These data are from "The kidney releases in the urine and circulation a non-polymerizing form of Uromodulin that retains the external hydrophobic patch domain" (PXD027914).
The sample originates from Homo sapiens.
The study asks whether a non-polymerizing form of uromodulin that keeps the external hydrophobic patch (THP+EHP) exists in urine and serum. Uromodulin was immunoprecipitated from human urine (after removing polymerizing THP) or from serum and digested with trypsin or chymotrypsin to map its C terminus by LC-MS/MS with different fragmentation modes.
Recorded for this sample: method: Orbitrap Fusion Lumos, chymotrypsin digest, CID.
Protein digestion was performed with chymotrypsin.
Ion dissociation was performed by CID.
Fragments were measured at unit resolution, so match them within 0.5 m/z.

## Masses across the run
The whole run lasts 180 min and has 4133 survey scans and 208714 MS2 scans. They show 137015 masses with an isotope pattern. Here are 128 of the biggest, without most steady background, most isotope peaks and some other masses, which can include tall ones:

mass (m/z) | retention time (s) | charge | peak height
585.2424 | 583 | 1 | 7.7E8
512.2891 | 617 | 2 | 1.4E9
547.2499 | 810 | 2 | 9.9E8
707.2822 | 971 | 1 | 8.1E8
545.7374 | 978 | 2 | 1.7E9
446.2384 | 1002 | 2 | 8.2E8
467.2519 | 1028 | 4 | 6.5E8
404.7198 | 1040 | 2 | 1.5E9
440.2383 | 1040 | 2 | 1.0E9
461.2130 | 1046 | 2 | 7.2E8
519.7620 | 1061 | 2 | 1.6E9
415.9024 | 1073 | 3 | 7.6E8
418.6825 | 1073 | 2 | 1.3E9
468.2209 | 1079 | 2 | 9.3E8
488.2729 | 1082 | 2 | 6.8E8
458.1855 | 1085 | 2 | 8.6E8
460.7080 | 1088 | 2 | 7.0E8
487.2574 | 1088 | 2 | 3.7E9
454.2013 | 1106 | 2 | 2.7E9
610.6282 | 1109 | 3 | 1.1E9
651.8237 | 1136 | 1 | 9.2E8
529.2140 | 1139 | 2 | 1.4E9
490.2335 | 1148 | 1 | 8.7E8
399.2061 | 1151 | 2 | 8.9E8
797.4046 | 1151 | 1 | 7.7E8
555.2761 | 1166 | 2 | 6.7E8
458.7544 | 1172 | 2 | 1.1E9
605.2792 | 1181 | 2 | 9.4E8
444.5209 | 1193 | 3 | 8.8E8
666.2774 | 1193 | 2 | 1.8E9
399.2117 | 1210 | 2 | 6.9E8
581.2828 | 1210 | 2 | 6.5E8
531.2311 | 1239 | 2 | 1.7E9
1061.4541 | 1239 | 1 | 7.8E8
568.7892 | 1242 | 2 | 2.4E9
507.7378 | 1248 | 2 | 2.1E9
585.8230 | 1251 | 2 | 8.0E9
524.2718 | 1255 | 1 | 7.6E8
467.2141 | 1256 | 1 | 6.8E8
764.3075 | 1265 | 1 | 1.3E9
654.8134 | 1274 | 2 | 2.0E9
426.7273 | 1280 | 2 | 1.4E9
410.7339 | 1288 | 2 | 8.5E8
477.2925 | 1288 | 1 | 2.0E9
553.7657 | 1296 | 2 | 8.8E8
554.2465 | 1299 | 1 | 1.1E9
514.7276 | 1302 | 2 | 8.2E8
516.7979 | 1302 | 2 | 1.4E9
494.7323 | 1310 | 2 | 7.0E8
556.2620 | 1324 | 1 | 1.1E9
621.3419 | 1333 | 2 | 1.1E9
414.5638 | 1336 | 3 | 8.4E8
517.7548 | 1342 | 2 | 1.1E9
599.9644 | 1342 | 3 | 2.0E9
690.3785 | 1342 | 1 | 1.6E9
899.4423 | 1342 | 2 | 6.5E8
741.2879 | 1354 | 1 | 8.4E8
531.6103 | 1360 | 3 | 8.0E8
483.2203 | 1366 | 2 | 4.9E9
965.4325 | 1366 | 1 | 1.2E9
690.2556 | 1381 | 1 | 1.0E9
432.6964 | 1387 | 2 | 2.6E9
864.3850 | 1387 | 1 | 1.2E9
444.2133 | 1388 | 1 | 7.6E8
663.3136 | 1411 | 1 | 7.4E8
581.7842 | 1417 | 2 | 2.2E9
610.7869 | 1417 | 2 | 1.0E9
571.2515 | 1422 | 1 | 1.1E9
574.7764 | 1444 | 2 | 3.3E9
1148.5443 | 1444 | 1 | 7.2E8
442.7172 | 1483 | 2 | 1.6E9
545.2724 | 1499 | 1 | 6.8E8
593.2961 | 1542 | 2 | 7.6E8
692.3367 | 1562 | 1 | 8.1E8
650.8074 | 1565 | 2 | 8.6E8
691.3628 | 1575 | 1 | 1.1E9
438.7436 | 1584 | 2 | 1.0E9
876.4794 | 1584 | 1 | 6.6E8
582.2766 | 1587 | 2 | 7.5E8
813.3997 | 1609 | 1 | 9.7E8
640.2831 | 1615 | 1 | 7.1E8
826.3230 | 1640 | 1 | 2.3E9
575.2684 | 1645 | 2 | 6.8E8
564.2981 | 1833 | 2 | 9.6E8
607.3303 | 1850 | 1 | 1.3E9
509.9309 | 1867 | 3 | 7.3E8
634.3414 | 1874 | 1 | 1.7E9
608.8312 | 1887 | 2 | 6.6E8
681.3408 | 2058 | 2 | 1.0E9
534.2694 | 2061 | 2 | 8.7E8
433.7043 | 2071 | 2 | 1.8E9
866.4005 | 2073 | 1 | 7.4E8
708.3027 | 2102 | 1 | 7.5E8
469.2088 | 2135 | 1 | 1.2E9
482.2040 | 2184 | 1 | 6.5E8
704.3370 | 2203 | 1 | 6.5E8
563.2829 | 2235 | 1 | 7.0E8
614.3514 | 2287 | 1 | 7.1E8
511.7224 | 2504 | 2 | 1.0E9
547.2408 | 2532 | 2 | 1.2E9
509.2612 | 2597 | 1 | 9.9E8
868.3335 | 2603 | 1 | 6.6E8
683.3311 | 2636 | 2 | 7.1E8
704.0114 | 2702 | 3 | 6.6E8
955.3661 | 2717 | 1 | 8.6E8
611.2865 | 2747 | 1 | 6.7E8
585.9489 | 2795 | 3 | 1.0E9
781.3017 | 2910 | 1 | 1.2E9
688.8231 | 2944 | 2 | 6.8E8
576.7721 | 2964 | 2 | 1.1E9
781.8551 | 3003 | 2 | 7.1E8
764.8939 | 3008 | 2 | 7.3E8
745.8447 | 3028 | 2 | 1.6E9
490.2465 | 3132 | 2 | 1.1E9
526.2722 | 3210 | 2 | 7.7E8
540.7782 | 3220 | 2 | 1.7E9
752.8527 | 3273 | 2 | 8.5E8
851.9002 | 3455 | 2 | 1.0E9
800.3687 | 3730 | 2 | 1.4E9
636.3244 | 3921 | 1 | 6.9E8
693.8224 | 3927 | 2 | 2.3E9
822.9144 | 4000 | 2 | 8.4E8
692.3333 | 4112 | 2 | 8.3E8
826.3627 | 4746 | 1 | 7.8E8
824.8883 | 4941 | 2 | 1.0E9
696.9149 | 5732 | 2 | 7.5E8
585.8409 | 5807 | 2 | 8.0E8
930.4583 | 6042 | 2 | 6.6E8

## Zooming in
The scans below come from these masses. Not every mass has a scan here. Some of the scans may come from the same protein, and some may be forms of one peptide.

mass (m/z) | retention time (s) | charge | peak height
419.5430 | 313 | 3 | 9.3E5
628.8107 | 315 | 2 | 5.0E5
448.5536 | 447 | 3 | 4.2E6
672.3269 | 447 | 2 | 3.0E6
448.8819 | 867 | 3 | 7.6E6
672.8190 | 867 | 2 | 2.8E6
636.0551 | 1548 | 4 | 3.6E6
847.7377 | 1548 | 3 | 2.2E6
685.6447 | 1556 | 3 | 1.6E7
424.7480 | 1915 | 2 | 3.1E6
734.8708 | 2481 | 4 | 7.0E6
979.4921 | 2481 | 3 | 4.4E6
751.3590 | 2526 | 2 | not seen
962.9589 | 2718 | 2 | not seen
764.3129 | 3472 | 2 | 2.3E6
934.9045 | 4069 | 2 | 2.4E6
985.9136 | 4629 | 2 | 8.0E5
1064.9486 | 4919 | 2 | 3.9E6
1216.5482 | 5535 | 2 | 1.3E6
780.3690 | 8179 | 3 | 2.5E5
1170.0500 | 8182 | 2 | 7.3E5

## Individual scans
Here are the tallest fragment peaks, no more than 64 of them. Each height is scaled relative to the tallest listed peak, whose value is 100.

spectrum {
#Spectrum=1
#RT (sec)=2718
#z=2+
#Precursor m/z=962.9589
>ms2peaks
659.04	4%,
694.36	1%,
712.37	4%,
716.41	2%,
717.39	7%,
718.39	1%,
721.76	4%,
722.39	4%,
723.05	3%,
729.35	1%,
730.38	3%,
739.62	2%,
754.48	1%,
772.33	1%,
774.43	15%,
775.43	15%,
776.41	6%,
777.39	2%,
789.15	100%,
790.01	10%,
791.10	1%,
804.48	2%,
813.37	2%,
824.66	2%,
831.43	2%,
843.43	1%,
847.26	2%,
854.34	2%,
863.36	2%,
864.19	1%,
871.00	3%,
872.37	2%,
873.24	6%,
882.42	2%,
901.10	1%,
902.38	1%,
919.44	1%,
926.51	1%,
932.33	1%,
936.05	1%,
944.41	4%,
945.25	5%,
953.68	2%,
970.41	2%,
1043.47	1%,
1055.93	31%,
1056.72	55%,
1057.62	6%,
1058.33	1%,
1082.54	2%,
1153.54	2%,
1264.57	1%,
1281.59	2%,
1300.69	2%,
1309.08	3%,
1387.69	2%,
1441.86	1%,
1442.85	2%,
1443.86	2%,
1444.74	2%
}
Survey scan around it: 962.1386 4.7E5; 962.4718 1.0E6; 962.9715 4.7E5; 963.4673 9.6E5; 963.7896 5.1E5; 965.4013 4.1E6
Potential peptides:
1. VTTDQVQAEAKESGPTTY: highly likely, 90%
Source protein: Immunoglobulin heavy constant mu (IGHM, P01871) (or a close relative)
Ions assigned: 882.42 (y8) | 944.41 (a9) | 1387.69 (b13)

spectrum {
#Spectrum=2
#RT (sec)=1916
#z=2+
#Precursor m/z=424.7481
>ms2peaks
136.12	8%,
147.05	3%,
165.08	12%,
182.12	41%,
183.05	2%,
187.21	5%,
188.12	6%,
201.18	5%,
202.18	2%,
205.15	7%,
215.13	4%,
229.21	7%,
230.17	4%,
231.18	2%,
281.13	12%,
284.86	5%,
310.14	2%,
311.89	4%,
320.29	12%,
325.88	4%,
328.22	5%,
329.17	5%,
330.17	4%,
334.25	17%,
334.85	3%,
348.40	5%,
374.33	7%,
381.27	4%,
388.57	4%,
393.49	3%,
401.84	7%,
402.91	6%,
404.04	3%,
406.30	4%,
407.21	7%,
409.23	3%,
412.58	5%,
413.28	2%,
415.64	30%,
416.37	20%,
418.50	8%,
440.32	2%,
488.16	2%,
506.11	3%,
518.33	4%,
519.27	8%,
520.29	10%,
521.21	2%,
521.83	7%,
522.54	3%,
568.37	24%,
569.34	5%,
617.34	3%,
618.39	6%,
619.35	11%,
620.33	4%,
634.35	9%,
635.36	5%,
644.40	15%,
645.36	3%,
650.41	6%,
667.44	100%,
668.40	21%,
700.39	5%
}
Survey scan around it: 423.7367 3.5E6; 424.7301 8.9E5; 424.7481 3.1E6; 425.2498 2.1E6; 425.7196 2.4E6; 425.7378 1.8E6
Potential peptides:
1. TPKIQVY: almost certain, 98%
Source protein: Beta-2-microglobulin (B2M, P61769)
Ions assigned: 136.12 (Imm-Y) | 165.08 (y1-NH3) | 182.12 (y1) | 281.13 (y2) | 310.14 (b3-NH3) | 334.25 (b6^2) | 409.23 (y3) | 415.64 (p-H2O^2) | 440.32 (b4) | 568.37 (b5) | 569.34 (b5 iso1) | 667.44 (b6) | 668.40 (b6 iso1)

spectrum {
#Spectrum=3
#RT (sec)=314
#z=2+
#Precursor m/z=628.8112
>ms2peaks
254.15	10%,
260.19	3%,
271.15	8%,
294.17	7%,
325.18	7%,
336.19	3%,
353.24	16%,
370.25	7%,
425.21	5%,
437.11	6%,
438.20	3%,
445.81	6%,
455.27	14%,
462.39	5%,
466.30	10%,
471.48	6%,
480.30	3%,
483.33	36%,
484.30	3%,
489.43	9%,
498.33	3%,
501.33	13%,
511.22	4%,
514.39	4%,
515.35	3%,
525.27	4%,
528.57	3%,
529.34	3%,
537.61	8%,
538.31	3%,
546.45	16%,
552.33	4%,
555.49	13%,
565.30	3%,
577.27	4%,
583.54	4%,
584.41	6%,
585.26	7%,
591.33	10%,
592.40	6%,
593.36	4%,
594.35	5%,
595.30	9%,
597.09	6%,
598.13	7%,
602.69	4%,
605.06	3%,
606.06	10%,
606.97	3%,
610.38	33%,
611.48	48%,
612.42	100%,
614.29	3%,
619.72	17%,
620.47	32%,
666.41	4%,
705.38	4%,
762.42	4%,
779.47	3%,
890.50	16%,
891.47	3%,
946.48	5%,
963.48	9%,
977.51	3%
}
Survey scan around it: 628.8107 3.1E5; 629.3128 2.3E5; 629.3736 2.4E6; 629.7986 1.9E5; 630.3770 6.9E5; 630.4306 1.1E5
Potential peptides:
1. RHPAENGKSNF: almost certain, 99%
Source protein: Beta-2-microglobulin (B2M, P61769)
Ions assigned: 294.17 (b2) | 353.24 (b6^2) | 462.39 (b4) | 489.43 (b9^2) | 546.45 (b10^2) | 552.33 (y5) | 591.33 (b5) | 619.72 (p-H2O^2) | 666.41 (y6) | 705.38 (b6) | 762.42 (b7) | 890.50 (b8) | 891.47 (b8 iso1) | 946.48 (y9-NH3) | 963.48 (y9) | 977.51 (b9)

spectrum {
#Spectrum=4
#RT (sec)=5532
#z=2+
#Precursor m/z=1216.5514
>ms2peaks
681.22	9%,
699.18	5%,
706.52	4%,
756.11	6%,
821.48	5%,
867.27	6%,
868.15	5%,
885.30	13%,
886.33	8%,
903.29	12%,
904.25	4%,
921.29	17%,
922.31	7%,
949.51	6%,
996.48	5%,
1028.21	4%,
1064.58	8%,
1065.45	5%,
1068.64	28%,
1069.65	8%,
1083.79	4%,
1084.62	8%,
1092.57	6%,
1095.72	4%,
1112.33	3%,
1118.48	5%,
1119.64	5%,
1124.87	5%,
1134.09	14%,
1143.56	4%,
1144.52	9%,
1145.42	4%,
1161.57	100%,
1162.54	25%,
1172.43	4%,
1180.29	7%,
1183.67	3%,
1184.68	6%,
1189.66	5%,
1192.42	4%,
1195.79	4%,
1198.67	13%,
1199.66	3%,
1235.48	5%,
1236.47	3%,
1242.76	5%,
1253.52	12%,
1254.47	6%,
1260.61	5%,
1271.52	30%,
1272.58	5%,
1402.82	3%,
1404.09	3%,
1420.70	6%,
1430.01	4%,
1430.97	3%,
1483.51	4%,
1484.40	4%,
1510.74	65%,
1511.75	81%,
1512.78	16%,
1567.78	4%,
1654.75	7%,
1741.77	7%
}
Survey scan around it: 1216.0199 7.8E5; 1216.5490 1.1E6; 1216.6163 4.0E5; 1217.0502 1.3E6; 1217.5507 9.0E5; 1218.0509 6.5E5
Potential peptides:
1. TFQQN[Deamidated]ASSM[Oxidation]C[Carbamidomethyl]VPDQDTAIRVF: more likely than not, 75%
2. TFQ[Deamidated]QNASSM[Oxidation]C[Carbamidomethyl]VPDQDTAIRVF: less likely, 10%
3. TFQQ[Deamidated]NASSM[Oxidation]C[Carbamidomethyl]VPDQDTAIRVF: less likely, 10%
Source protein: Immunoglobulin heavy constant mu (IGHM, P01871) (or a close relative)
Ions assigned, assuming the first: 706.52 (y6) | 821.48 (y7) | 949.51 (y8) | 1064.58 (y9) | 1065.45 (y9 iso1) | 1092.57 (y19^2) | 1134.09 (b20^2) | 1143.56 (y10-H2O) | 1144.52 (y10-NH3) | 1145.42 (y10-NH3 iso1) | 1161.57 (y10) | 1162.54 (y10 iso1) | 1172.43 (b10) | 1253.52 (b11-H2O) | 1260.61 (y11) | 1271.52 (b11) | 1272.58 (b11 iso1) | 1420.70 (y12) | 1483.51 (b13) | 1484.40 (b13 iso1) | 1567.78 (y13) | 1654.75 (y14) | 1741.77 (y15)

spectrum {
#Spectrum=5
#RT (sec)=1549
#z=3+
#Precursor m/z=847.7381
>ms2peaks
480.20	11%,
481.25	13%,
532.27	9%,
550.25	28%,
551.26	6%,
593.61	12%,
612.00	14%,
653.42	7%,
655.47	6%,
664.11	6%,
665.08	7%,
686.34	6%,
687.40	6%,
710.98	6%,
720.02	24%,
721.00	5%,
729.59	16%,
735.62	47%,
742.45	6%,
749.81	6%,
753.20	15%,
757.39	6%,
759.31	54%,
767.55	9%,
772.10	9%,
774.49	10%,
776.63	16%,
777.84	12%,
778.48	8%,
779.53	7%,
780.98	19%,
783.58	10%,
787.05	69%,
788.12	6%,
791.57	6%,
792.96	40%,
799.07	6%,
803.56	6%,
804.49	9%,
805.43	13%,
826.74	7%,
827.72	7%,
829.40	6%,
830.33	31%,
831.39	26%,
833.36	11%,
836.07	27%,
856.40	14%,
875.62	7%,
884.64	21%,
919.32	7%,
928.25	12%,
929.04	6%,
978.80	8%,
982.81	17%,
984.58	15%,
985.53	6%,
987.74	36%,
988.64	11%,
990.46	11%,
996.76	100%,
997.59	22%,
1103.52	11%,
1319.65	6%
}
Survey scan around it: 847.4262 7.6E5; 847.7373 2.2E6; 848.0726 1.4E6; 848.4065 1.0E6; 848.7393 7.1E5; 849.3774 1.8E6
Potential peptides:
1. TRQNGEAVKTHTN[Deamidated]ISESHPN[Deamidated]ATF: highly likely, 85%
Source protein: Immunoglobulin heavy constant mu (IGHM, P01871)
Ions assigned: 532.27 (y5-H2O) | 550.25 (y5) | 551.26 (y5 iso1) | 612.00 (b11^2) | 653.42 (b12-H2O^2) | 686.34 (b6) | 710.98 (b13-H2O^2) | 720.02 (b13^2 or y13-H2O^2) | 735.62 (b20^3) | 757.39 (b7) | 759.31 (b21^3) | 767.55 (b14-H2O^2) | 774.49 (y7) | 776.63 (b14^2) | 792.96 (b22^3) | 856.40 (b8) | 875.62 (b16-H2O^2) | 884.64 (b16^2) | 928.25 (b17^2 or y17^2) | 984.58 (b9) | 985.53 (b9 iso1) | 987.74 (b18-H2O^2) | 990.46 (y9) | 996.76 (b18^2) | 1103.52 (y10) | 1319.65 (y12)

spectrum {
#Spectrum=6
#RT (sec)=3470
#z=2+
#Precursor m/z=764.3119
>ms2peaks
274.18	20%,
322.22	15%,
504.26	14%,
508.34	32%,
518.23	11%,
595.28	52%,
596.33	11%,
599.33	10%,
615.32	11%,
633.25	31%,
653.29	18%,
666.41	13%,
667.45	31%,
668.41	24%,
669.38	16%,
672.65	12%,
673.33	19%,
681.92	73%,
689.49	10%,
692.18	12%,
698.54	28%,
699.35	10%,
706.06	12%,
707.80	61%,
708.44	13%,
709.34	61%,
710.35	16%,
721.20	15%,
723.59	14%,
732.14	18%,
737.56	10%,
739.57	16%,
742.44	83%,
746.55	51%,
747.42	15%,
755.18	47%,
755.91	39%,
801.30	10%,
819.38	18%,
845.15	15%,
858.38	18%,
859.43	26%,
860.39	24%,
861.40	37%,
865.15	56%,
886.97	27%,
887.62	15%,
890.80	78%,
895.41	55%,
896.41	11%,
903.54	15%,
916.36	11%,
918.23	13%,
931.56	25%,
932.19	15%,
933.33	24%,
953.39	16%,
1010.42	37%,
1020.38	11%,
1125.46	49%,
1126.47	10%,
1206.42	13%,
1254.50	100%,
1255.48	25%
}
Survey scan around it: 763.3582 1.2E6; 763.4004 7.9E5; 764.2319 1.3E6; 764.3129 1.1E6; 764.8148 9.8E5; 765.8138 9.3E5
Potential peptides:
1. IC[Carbamidomethyl]EDDWNSGERF: almost certain, 99%
Source protein: Immunoglobulin heavy constant mu (IGHM, P01871)
Ions assigned: 274.18 (b2) | 322.22 (y2) | 508.34 (y4) | 518.23 (b4) | 595.28 (y5) | 596.33 (y5 iso1) | 633.25 (b5) | 681.92 (b11^2) | 707.80 (y11^2) | 709.34 (y6) | 710.35 (y6 iso1) | 755.18 (p-H2O^2) | 801.30 (b6-H2O) | 819.38 (b6) | 895.41 (y7) | 896.41 (y7 iso1) | 916.36 (b7-NH3) | 933.33 (b7) | 1010.42 (y8) | 1020.38 (b8) | 1125.46 (y9) | 1126.47 (y9 iso1) | 1206.42 (b10) | 1254.50 (y10) | 1255.48 (y10 iso1)

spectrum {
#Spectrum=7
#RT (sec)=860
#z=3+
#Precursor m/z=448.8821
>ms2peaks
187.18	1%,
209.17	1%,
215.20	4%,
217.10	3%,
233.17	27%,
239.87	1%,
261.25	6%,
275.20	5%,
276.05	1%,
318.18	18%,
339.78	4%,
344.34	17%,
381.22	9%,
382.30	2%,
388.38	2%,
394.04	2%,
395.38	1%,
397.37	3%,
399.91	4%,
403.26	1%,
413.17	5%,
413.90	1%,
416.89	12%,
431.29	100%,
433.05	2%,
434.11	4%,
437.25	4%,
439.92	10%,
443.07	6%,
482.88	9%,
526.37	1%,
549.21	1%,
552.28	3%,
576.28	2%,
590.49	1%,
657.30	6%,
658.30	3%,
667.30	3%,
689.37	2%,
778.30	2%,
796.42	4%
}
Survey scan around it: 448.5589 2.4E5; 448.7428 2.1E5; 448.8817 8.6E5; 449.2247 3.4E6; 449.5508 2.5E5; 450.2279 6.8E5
Potential peptides:
1. SRHPAEN[Deamidated]GKSNF: almost certain, 98%
Source protein: Beta-2-microglobulin (B2M, P61769)
Ions assigned: 275.20 (b5^2) | 339.78 (b6^2) | 381.22 (b3) | 382.30 (b3 iso1) | 397.37 (b7^2) | 416.89 (b8-H2O^2) | 434.11 (y8^2) | 443.07 (p-H2O^3) | 482.88 (y9^2) | 552.28 (y5) | 667.30 (y6) | 796.42 (y7)

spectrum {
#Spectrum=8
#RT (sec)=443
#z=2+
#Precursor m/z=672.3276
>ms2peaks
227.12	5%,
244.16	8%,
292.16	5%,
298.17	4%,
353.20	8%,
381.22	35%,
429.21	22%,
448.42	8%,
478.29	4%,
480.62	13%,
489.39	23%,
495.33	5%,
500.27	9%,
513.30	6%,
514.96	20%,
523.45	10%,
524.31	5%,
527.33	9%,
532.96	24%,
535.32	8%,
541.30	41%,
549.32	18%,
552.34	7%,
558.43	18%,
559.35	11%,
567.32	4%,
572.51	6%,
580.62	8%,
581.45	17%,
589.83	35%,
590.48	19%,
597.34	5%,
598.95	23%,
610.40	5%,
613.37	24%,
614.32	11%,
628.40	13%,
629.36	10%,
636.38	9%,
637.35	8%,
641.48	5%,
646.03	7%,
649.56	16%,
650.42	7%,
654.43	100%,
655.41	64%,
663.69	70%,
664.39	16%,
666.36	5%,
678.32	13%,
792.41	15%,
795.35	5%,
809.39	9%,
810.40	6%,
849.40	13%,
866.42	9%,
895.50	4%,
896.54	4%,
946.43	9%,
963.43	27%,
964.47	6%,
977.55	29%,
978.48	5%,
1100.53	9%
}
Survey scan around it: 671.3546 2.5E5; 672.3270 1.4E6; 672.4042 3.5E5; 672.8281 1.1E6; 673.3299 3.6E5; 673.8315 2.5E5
Relative to scan 3, this peptide measures about 87.03 Da heavier. Shared peaks include that scan's y5, y6 and y9. Moved by the same mass: that scan's b2 to 381.22 (b3 here), b4 to 549.32 (b5 here), b5 to 678.32 (b6 here), b6 to 792.41 (b7 here), b7 to 849.40 (b8 here).
Potential peptides:
1. SRHPAENGKSNF: almost certain, 99%
Source protein: Beta-2-microglobulin (B2M, P61769)
Ions assigned: 227.12 (b2-NH3) | 244.16 (b2) | 353.20 (a3) | 381.22 (b3) | 489.39 (b9^2) | 495.33 (y4) | 532.96 (b10^2) | 535.32 (y5-NH3) | 549.32 (b5) | 552.34 (y5) | 589.83 (b11^2) | 663.69 (p-H2O^2) | 666.36 (y6) | 678.32 (b6) | 792.41 (b7) | 795.35 (y7) | 849.40 (b8) | 866.42 (y8) | 946.43 (y9-NH3) | 963.43 (y9) | 964.47 (y9 iso1) | 977.55 (b9) | 978.48 (b9 iso1) | 1100.53 (y10)

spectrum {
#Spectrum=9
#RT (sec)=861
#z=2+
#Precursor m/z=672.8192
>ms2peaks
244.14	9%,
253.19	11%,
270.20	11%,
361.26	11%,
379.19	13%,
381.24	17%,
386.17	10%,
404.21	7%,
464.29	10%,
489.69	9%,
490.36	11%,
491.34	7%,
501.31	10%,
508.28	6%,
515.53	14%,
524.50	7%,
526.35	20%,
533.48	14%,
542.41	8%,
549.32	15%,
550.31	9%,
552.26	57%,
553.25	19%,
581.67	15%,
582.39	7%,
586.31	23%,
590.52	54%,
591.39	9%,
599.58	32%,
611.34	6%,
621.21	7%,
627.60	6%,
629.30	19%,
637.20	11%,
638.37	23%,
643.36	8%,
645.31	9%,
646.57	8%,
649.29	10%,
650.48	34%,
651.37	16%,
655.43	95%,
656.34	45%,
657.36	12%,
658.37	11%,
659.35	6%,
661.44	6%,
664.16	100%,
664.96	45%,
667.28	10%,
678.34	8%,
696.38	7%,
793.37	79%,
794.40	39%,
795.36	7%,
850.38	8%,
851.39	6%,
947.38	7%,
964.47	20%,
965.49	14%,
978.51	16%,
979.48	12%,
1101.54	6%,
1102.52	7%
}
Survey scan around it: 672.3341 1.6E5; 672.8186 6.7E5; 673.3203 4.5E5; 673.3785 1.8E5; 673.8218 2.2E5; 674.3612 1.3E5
The same neutral mass as scan 7, in a different charge state and at about the same time. Shared peaks include that scan's b3, y5 and y6.
Potential peptides:
1. SRHPAEN[Deamidated]GKSNF: almost certain, 99%
Source protein: Beta-2-microglobulin (B2M, P61769)
Ions assigned: 244.14 (b2) | 381.24 (b3) | 533.48 (b10^2) | 542.41 (y10-H2O^2) | 549.32 (b5) | 552.26 (y5) | 553.25 (y5 iso1) | 590.52 (b11^2) | 629.30 (y11^2) | 649.29 (y6-H2O) | 661.44 (b6-NH3) | 664.16 (p-H2O^2) | 667.28 (y6) | 678.34 (b6) | 793.37 (b7) | 794.40 (b7 iso1) | 947.38 (y9-NH3) | 964.47 (y9) | 965.49 (y9 iso1) | 978.51 (b9) | 979.48 (b9 iso1) | 1101.54 (y10)

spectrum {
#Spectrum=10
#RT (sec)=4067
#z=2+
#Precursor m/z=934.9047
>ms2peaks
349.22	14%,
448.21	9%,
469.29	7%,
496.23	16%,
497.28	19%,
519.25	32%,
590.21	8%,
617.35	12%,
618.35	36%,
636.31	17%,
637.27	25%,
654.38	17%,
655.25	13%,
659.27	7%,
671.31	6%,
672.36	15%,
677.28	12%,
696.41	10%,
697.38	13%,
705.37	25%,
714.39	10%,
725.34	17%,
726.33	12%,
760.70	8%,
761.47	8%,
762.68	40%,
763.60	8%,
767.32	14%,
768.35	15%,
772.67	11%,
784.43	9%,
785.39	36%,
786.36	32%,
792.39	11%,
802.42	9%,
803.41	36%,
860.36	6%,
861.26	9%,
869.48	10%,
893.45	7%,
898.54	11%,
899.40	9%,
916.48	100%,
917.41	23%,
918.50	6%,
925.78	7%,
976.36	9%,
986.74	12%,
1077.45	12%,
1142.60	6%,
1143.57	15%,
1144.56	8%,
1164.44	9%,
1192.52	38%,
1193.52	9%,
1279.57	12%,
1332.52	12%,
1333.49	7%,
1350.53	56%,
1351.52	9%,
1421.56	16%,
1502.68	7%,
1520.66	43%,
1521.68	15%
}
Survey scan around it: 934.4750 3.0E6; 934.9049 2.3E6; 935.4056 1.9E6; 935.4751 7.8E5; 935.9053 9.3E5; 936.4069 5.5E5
Potential peptides:
1. VSC[Carbamidomethyl]ENSPSDTSSVAVGC[Carbamidomethyl]L: almost certain, 99%
Source protein: Immunoglobulin heavy constant mu (IGHM, P01871)
Ions assigned: 349.22 (y3) | 448.21 (y4) | 519.25 (y5) | 590.21 (b5) | 618.35 (y6) | 659.27 (b6-H2O) | 677.28 (b6) | 705.37 (y7) | 792.39 (y8) | 861.26 (b8) | 893.45 (y9) | 925.78 (p-H2O^2) | 976.36 (b9) | 1077.45 (b10) | 1164.44 (b11) | 1192.52 (y12) | 1193.52 (y12 iso1) | 1279.57 (y13) | 1332.52 (b13-H2O) | 1350.53 (b13) | 1351.52 (b13 iso1) | 1421.56 (b14) | 1502.68 (b15-H2O) | 1520.66 (b15) | 1521.68 (b15 iso1)

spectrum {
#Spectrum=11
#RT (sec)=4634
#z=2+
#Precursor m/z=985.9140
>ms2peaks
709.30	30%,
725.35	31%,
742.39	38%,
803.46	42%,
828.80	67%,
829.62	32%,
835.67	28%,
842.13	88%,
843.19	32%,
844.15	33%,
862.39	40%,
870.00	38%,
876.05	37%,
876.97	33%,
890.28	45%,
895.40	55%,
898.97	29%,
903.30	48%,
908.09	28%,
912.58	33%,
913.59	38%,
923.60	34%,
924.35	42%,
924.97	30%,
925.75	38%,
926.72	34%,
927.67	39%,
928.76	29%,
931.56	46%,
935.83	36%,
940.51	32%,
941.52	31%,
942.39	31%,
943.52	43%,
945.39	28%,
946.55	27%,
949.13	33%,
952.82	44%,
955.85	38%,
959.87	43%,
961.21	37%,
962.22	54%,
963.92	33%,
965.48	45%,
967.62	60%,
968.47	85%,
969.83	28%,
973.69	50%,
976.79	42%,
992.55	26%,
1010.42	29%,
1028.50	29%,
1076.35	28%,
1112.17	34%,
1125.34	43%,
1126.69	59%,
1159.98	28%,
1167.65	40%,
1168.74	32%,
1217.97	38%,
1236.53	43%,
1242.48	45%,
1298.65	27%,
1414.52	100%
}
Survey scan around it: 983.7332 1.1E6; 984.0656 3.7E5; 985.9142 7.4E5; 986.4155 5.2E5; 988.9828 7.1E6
Against scan 6, the neutral mass is about 443.20 Da heavier. Shared peaks include scan 6's y6, y7, y8 and y9. Moved by the same mass: that scan's b5 to 1076.35 (b10 here).
Potential peptides:
1. VGEASIC[Carbamidomethyl]EDDWNSGERF: almost certain, 99%
Source protein: Immunoglobulin heavy constant mu (IGHM, P01871)
Ions assigned: 709.30 (y6) | 895.40 (y7) | 898.97 (y15-H2O^2) | 908.09 (y15^2) | 976.79 (p-H2O^2) | 992.55 (y8-H2O) | 1010.42 (y8) | 1076.35 (b10) | 1125.34 (y9) | 1414.52 (y11)

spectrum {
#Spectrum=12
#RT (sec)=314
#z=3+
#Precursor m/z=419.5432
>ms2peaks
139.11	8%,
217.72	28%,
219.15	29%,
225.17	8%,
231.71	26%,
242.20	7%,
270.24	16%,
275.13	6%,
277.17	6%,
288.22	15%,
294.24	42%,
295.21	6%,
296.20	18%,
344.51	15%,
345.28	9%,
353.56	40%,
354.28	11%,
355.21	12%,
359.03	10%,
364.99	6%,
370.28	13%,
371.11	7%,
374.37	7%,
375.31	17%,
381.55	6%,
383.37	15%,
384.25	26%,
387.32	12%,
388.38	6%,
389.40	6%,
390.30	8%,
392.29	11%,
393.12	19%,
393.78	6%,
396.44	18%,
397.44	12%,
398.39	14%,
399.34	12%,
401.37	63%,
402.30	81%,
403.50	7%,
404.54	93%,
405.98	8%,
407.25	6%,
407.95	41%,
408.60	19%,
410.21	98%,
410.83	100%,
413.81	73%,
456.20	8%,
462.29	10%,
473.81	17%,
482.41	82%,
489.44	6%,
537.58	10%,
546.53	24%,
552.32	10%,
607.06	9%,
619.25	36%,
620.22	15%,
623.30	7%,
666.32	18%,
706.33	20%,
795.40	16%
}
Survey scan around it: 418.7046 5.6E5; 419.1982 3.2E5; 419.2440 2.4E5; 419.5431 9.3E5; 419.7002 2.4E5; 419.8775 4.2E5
The same neutral mass as scan 3, at another charge and at about the same time. The peaks in common include scan 3's b2, b4, b6^2, b9^2, b10^2, y5 and y6.
Potential peptides:
1. RHPAENGKSNF: almost certain, 99%
Source protein: Beta-2-microglobulin (B2M, P61769)
Ions assigned: 231.71 (b4^2) | 294.24 (b2) | 296.20 (b5^2) | 353.56 (b6^2) | 381.55 (b7^2) | 398.39 (y7^2) | 413.81 (p-H2O^3) | 462.29 (b4) | 482.41 (y9^2) | 489.44 (b9^2) | 546.53 (b10^2) | 552.32 (y5) | 666.32 (y6) | 795.40 (y7)

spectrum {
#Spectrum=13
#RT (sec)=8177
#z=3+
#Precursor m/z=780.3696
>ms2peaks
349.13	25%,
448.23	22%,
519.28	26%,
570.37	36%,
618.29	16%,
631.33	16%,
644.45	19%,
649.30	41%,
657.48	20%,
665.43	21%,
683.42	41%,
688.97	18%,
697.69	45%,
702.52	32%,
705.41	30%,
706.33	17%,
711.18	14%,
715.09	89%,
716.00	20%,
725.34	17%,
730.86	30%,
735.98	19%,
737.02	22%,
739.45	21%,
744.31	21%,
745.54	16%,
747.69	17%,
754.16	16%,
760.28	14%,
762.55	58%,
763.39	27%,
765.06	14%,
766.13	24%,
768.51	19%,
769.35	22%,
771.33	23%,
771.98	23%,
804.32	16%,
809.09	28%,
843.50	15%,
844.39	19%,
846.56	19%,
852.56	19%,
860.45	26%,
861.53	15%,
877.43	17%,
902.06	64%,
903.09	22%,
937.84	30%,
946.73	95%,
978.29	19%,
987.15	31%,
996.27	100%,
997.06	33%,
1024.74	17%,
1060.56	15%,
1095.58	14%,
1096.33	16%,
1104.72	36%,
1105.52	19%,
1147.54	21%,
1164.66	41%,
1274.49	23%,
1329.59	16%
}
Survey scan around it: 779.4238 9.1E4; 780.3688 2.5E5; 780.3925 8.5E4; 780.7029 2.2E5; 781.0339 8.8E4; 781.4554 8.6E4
Against scan 10, the neutral mass is about 470.29 Da heavier. Shared peaks include that scan's y3, y4, y5, y6 and y7. Moved by the same mass: scan 10's b5 to 1060.56 (b9 here), b6 to 1147.54 (b10 here).
Potential peptides:
1. LFPLVSC[Carbamidomethyl]ENSPSDTSSVAVGC[Carbamidomethyl]L: highly likely, 90%
Source protein: Immunoglobulin heavy constant mu (IGHM, P01871)
Ions assigned: 349.13 (y3) | 448.23 (y4) | 519.28 (y5) | 570.37 (b5) | 618.29 (y6) | 657.48 (b6 or b12-H2O^2) | 705.41 (y7) | 706.33 (y7 iso1) | 715.09 (b13-H2O^2) | 809.09 (b15-H2O^2) | 852.56 (b16-H2O^2) | 902.06 (b17-H2O^2) | 946.73 (b18^2) | 987.15 (b19-H2O^2) | 996.27 (b19^2) | 1024.74 (b20^2) | 1060.56 (b9) | 1095.58 (y11 or b21-H2O^2) | 1104.72 (b21^2) | 1147.54 (b10)

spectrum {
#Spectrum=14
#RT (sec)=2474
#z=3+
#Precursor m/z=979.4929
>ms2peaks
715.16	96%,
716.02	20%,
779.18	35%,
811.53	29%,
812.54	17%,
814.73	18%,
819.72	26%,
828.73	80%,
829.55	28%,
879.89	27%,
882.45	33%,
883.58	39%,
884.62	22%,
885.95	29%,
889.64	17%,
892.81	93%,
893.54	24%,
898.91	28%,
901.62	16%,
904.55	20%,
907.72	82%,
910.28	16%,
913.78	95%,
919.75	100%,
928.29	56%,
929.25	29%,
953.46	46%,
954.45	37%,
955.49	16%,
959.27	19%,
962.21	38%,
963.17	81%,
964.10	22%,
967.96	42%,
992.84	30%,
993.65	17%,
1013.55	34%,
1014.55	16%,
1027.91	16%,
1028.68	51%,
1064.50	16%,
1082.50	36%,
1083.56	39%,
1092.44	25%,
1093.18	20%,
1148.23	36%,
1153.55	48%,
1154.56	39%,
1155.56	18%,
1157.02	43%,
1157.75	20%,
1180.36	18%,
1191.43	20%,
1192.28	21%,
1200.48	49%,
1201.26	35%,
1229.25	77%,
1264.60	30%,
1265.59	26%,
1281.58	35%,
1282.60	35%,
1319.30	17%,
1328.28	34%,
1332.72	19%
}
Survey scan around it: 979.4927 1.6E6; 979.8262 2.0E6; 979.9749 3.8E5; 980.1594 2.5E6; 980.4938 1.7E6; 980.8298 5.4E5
Potential peptides:
1. LREGKQVGSGVTTDQVQAEAKESGPTTY: almost certain, 99%
Source protein: Immunoglobulin heavy constant mu (IGHM, P01871) (or a close relative)
Ions assigned: 715.16 (b14^2) | 779.18 (b15^2) | 811.53 (b7) | 819.72 (b16-H2O^2 or b24^3) | 828.73 (b16^2) | 882.45 (y8) | 892.81 (b17^2) | 913.78 (y17^2) | 928.29 (b18^2) | 953.46 (y9) | 963.17 (y18^2) | 992.84 (b19^2) | 1027.91 (b20^2) | 1064.50 (y10-H2O) | 1082.50 (y10) | 1092.44 (b21^2) | 1153.55 (y11) | 1154.56 (y11 iso1) | 1157.02 (b22^2) | 1200.48 (b23^2) | 1264.60 (y12-NH3) | 1265.59 (y12-NH3 iso1) | 1281.58 (y12) | 1282.60 (y12 iso1)

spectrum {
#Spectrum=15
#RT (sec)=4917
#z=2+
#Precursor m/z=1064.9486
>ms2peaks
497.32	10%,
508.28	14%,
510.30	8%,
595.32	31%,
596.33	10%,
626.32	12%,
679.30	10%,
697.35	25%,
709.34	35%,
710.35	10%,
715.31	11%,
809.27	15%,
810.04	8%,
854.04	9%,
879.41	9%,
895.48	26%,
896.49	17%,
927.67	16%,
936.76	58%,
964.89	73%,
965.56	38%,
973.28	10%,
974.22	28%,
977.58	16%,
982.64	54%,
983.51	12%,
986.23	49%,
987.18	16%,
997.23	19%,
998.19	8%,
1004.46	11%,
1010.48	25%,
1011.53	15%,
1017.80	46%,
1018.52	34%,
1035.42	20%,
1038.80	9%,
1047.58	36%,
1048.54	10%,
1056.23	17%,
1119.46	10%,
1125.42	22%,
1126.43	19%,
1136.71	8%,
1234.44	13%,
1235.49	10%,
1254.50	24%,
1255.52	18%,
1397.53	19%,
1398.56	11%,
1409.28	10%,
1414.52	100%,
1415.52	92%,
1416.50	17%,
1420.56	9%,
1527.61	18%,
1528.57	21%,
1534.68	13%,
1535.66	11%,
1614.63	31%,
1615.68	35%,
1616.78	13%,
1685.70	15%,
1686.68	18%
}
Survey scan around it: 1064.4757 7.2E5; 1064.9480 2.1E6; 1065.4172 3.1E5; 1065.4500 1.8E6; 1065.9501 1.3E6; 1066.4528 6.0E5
Compared with scan 11, the neutral mass is about 158.07 Da heavier. Recurring here: that scan's y6, y7, y8, y9 and y11. Moved by the same mass: that scan's b10 to 1234.44 (b12 here).
Potential peptides:
1. SAVGEASIC[Carbamidomethyl]EDDWNSGERF: almost certain, 99%
Source protein: Immunoglobulin heavy constant mu (IGHM, P01871)
Ions assigned: 497.32 (b6-H2O) | 508.28 (y4) | 595.32 (y5) | 596.33 (y5 iso1) | 697.35 (b8-H2O) | 709.34 (y6) | 710.35 (y6 iso1) | 715.31 (b8) | 895.48 (y7) | 896.49 (y7 iso1) | 936.76 (y16^2) | 982.64 (b18^2) | 986.23 (y17^2) | 1004.46 (b10) | 1010.48 (y8) | 1011.53 (y8 iso1) | 1056.23 (p-H2O^2) | 1119.46 (b11) | 1125.42 (y9) | 1126.43 (y9 iso1) | 1234.44 (b12) | 1235.49 (b12 iso1) | 1254.50 (y10) | 1255.52 (y10 iso1) | 1397.53 (y11-NH3) | 1398.56 (y11-NH3 iso1) | 1414.52 (y11) | 1415.52 (y11 iso1) | 1420.56 (b13) | 1527.61 (y12) | 1528.57 (y12 iso1) | 1534.68 (b14) | 1535.66 (b14 iso1) | 1614.63 (y13) | 1615.68 (y13 iso1) | 1685.70 (y14) | 1686.68 (y14 iso1)

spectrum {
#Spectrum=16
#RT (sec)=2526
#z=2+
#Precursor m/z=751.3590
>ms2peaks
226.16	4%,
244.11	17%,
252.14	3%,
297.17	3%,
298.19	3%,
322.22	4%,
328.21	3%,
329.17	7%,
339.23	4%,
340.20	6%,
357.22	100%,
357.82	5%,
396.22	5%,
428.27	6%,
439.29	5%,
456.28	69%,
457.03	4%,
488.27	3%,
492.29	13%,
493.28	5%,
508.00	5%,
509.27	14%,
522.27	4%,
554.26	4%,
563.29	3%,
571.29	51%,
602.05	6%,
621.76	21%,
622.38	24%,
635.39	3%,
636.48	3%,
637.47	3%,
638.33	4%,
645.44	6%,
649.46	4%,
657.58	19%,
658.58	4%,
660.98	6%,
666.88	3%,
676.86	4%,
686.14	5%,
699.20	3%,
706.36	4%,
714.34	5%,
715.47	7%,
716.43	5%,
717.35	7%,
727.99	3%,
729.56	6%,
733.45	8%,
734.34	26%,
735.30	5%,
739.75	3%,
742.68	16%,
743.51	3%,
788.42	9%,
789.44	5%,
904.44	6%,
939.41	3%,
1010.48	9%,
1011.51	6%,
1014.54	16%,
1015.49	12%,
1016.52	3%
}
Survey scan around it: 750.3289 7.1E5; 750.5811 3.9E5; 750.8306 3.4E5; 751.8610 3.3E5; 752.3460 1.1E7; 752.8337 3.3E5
Potential peptides:
1. TSAPMPEPQAPGRY: almost certain, 99%
Source protein: Immunoglobulin heavy constant mu (IGHM, P01871) (or a close relative)
Ions assigned: 329.17 (a4) | 339.23 (b4-H2O) | 357.22 (b4) | 488.27 (b5) | 492.29 (y4) | 493.28 (y4 iso1) | 563.29 (y5) | 621.76 (y11^2) | 657.58 (y12^2) | 714.34 (b7) | 742.68 (p-H2O^2) | 788.42 (y7) | 789.44 (y7 iso1) | 939.41 (b9) | 1010.48 (b10) | 1011.51 (b10 iso1) | 1014.54 (y9) | 1015.49 (y9 iso1)

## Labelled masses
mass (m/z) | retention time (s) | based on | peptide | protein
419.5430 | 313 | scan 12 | RHPAENGKSNF | B2M
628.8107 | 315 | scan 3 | RHPAENGKSNF | B2M
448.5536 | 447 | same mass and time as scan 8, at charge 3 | SRHPAENGKSNF | B2M
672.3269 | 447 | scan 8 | SRHPAENGKSNF | B2M
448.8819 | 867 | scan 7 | SRHPAEN[Deamidated]GKSNF | B2M
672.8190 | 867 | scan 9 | SRHPAEN[Deamidated]GKSNF | B2M
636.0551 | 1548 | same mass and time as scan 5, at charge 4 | TRQNGEAVKTHTN[Deamidated]ISESHPN[Deamidated]ATF | IGHM
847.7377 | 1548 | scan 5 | TRQNGEAVKTHTN[Deamidated]ISESHPN[Deamidated]ATF | IGHM
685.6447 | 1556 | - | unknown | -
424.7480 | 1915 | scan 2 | TPKIQVY | B2M
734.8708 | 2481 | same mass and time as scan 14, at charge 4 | LREGKQVGSGVTTDQVQAEAKESGPTTY | IGHM (or a close relative)
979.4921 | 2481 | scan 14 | LREGKQVGSGVTTDQVQAEAKESGPTTY | IGHM (or a close relative)
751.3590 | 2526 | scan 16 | TSAPMPEPQAPGRY | IGHM (or a close relative)
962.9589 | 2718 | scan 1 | VTTDQVQAEAKESGPTTY | IGHM (or a close relative)
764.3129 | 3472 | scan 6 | IC[Carbamidomethyl]EDDWNSGERF | IGHM
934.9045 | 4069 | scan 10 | VSC[Carbamidomethyl]ENSPSDTSSVAVGC[Carbamidomethyl]L | IGHM
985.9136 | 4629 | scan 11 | VGEASIC[Carbamidomethyl]EDDWNSGERF | IGHM
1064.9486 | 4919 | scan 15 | SAVGEASIC[Carbamidomethyl]EDDWNSGERF | IGHM
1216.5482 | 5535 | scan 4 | TFQQN[Deamidated]ASSM[Oxidation]C[Carbamidomethyl]VPDQDTAIRVF (site uncertain) | IGHM (or a close relative)
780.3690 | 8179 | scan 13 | LFPLVSC[Carbamidomethyl]ENSPSDTSSVAVGC[Carbamidomethyl]L | IGHM
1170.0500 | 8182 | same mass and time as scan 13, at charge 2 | LFPLVSC[Carbamidomethyl]ENSPSDTSSVAVGC[Carbamidomethyl]L | IGHM

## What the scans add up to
- Scans 1, 4, 5, 6, 10, 11, 13, 14, 15 and 16: 10 peptides of Immunoglobulin heavy constant mu (IGHM, P01871). These scans cover residues 8-29, 149-176, 205-225, 260-301 and 379-392 of its 474 residues. 4 of the peptides could also come from a close relative.
- Scans 2, 3, 7, 8, 9 and 12: 3 peptides of Beta-2-microglobulin (B2M, P61769). These scans cover residues 24-42 of its 119 residues.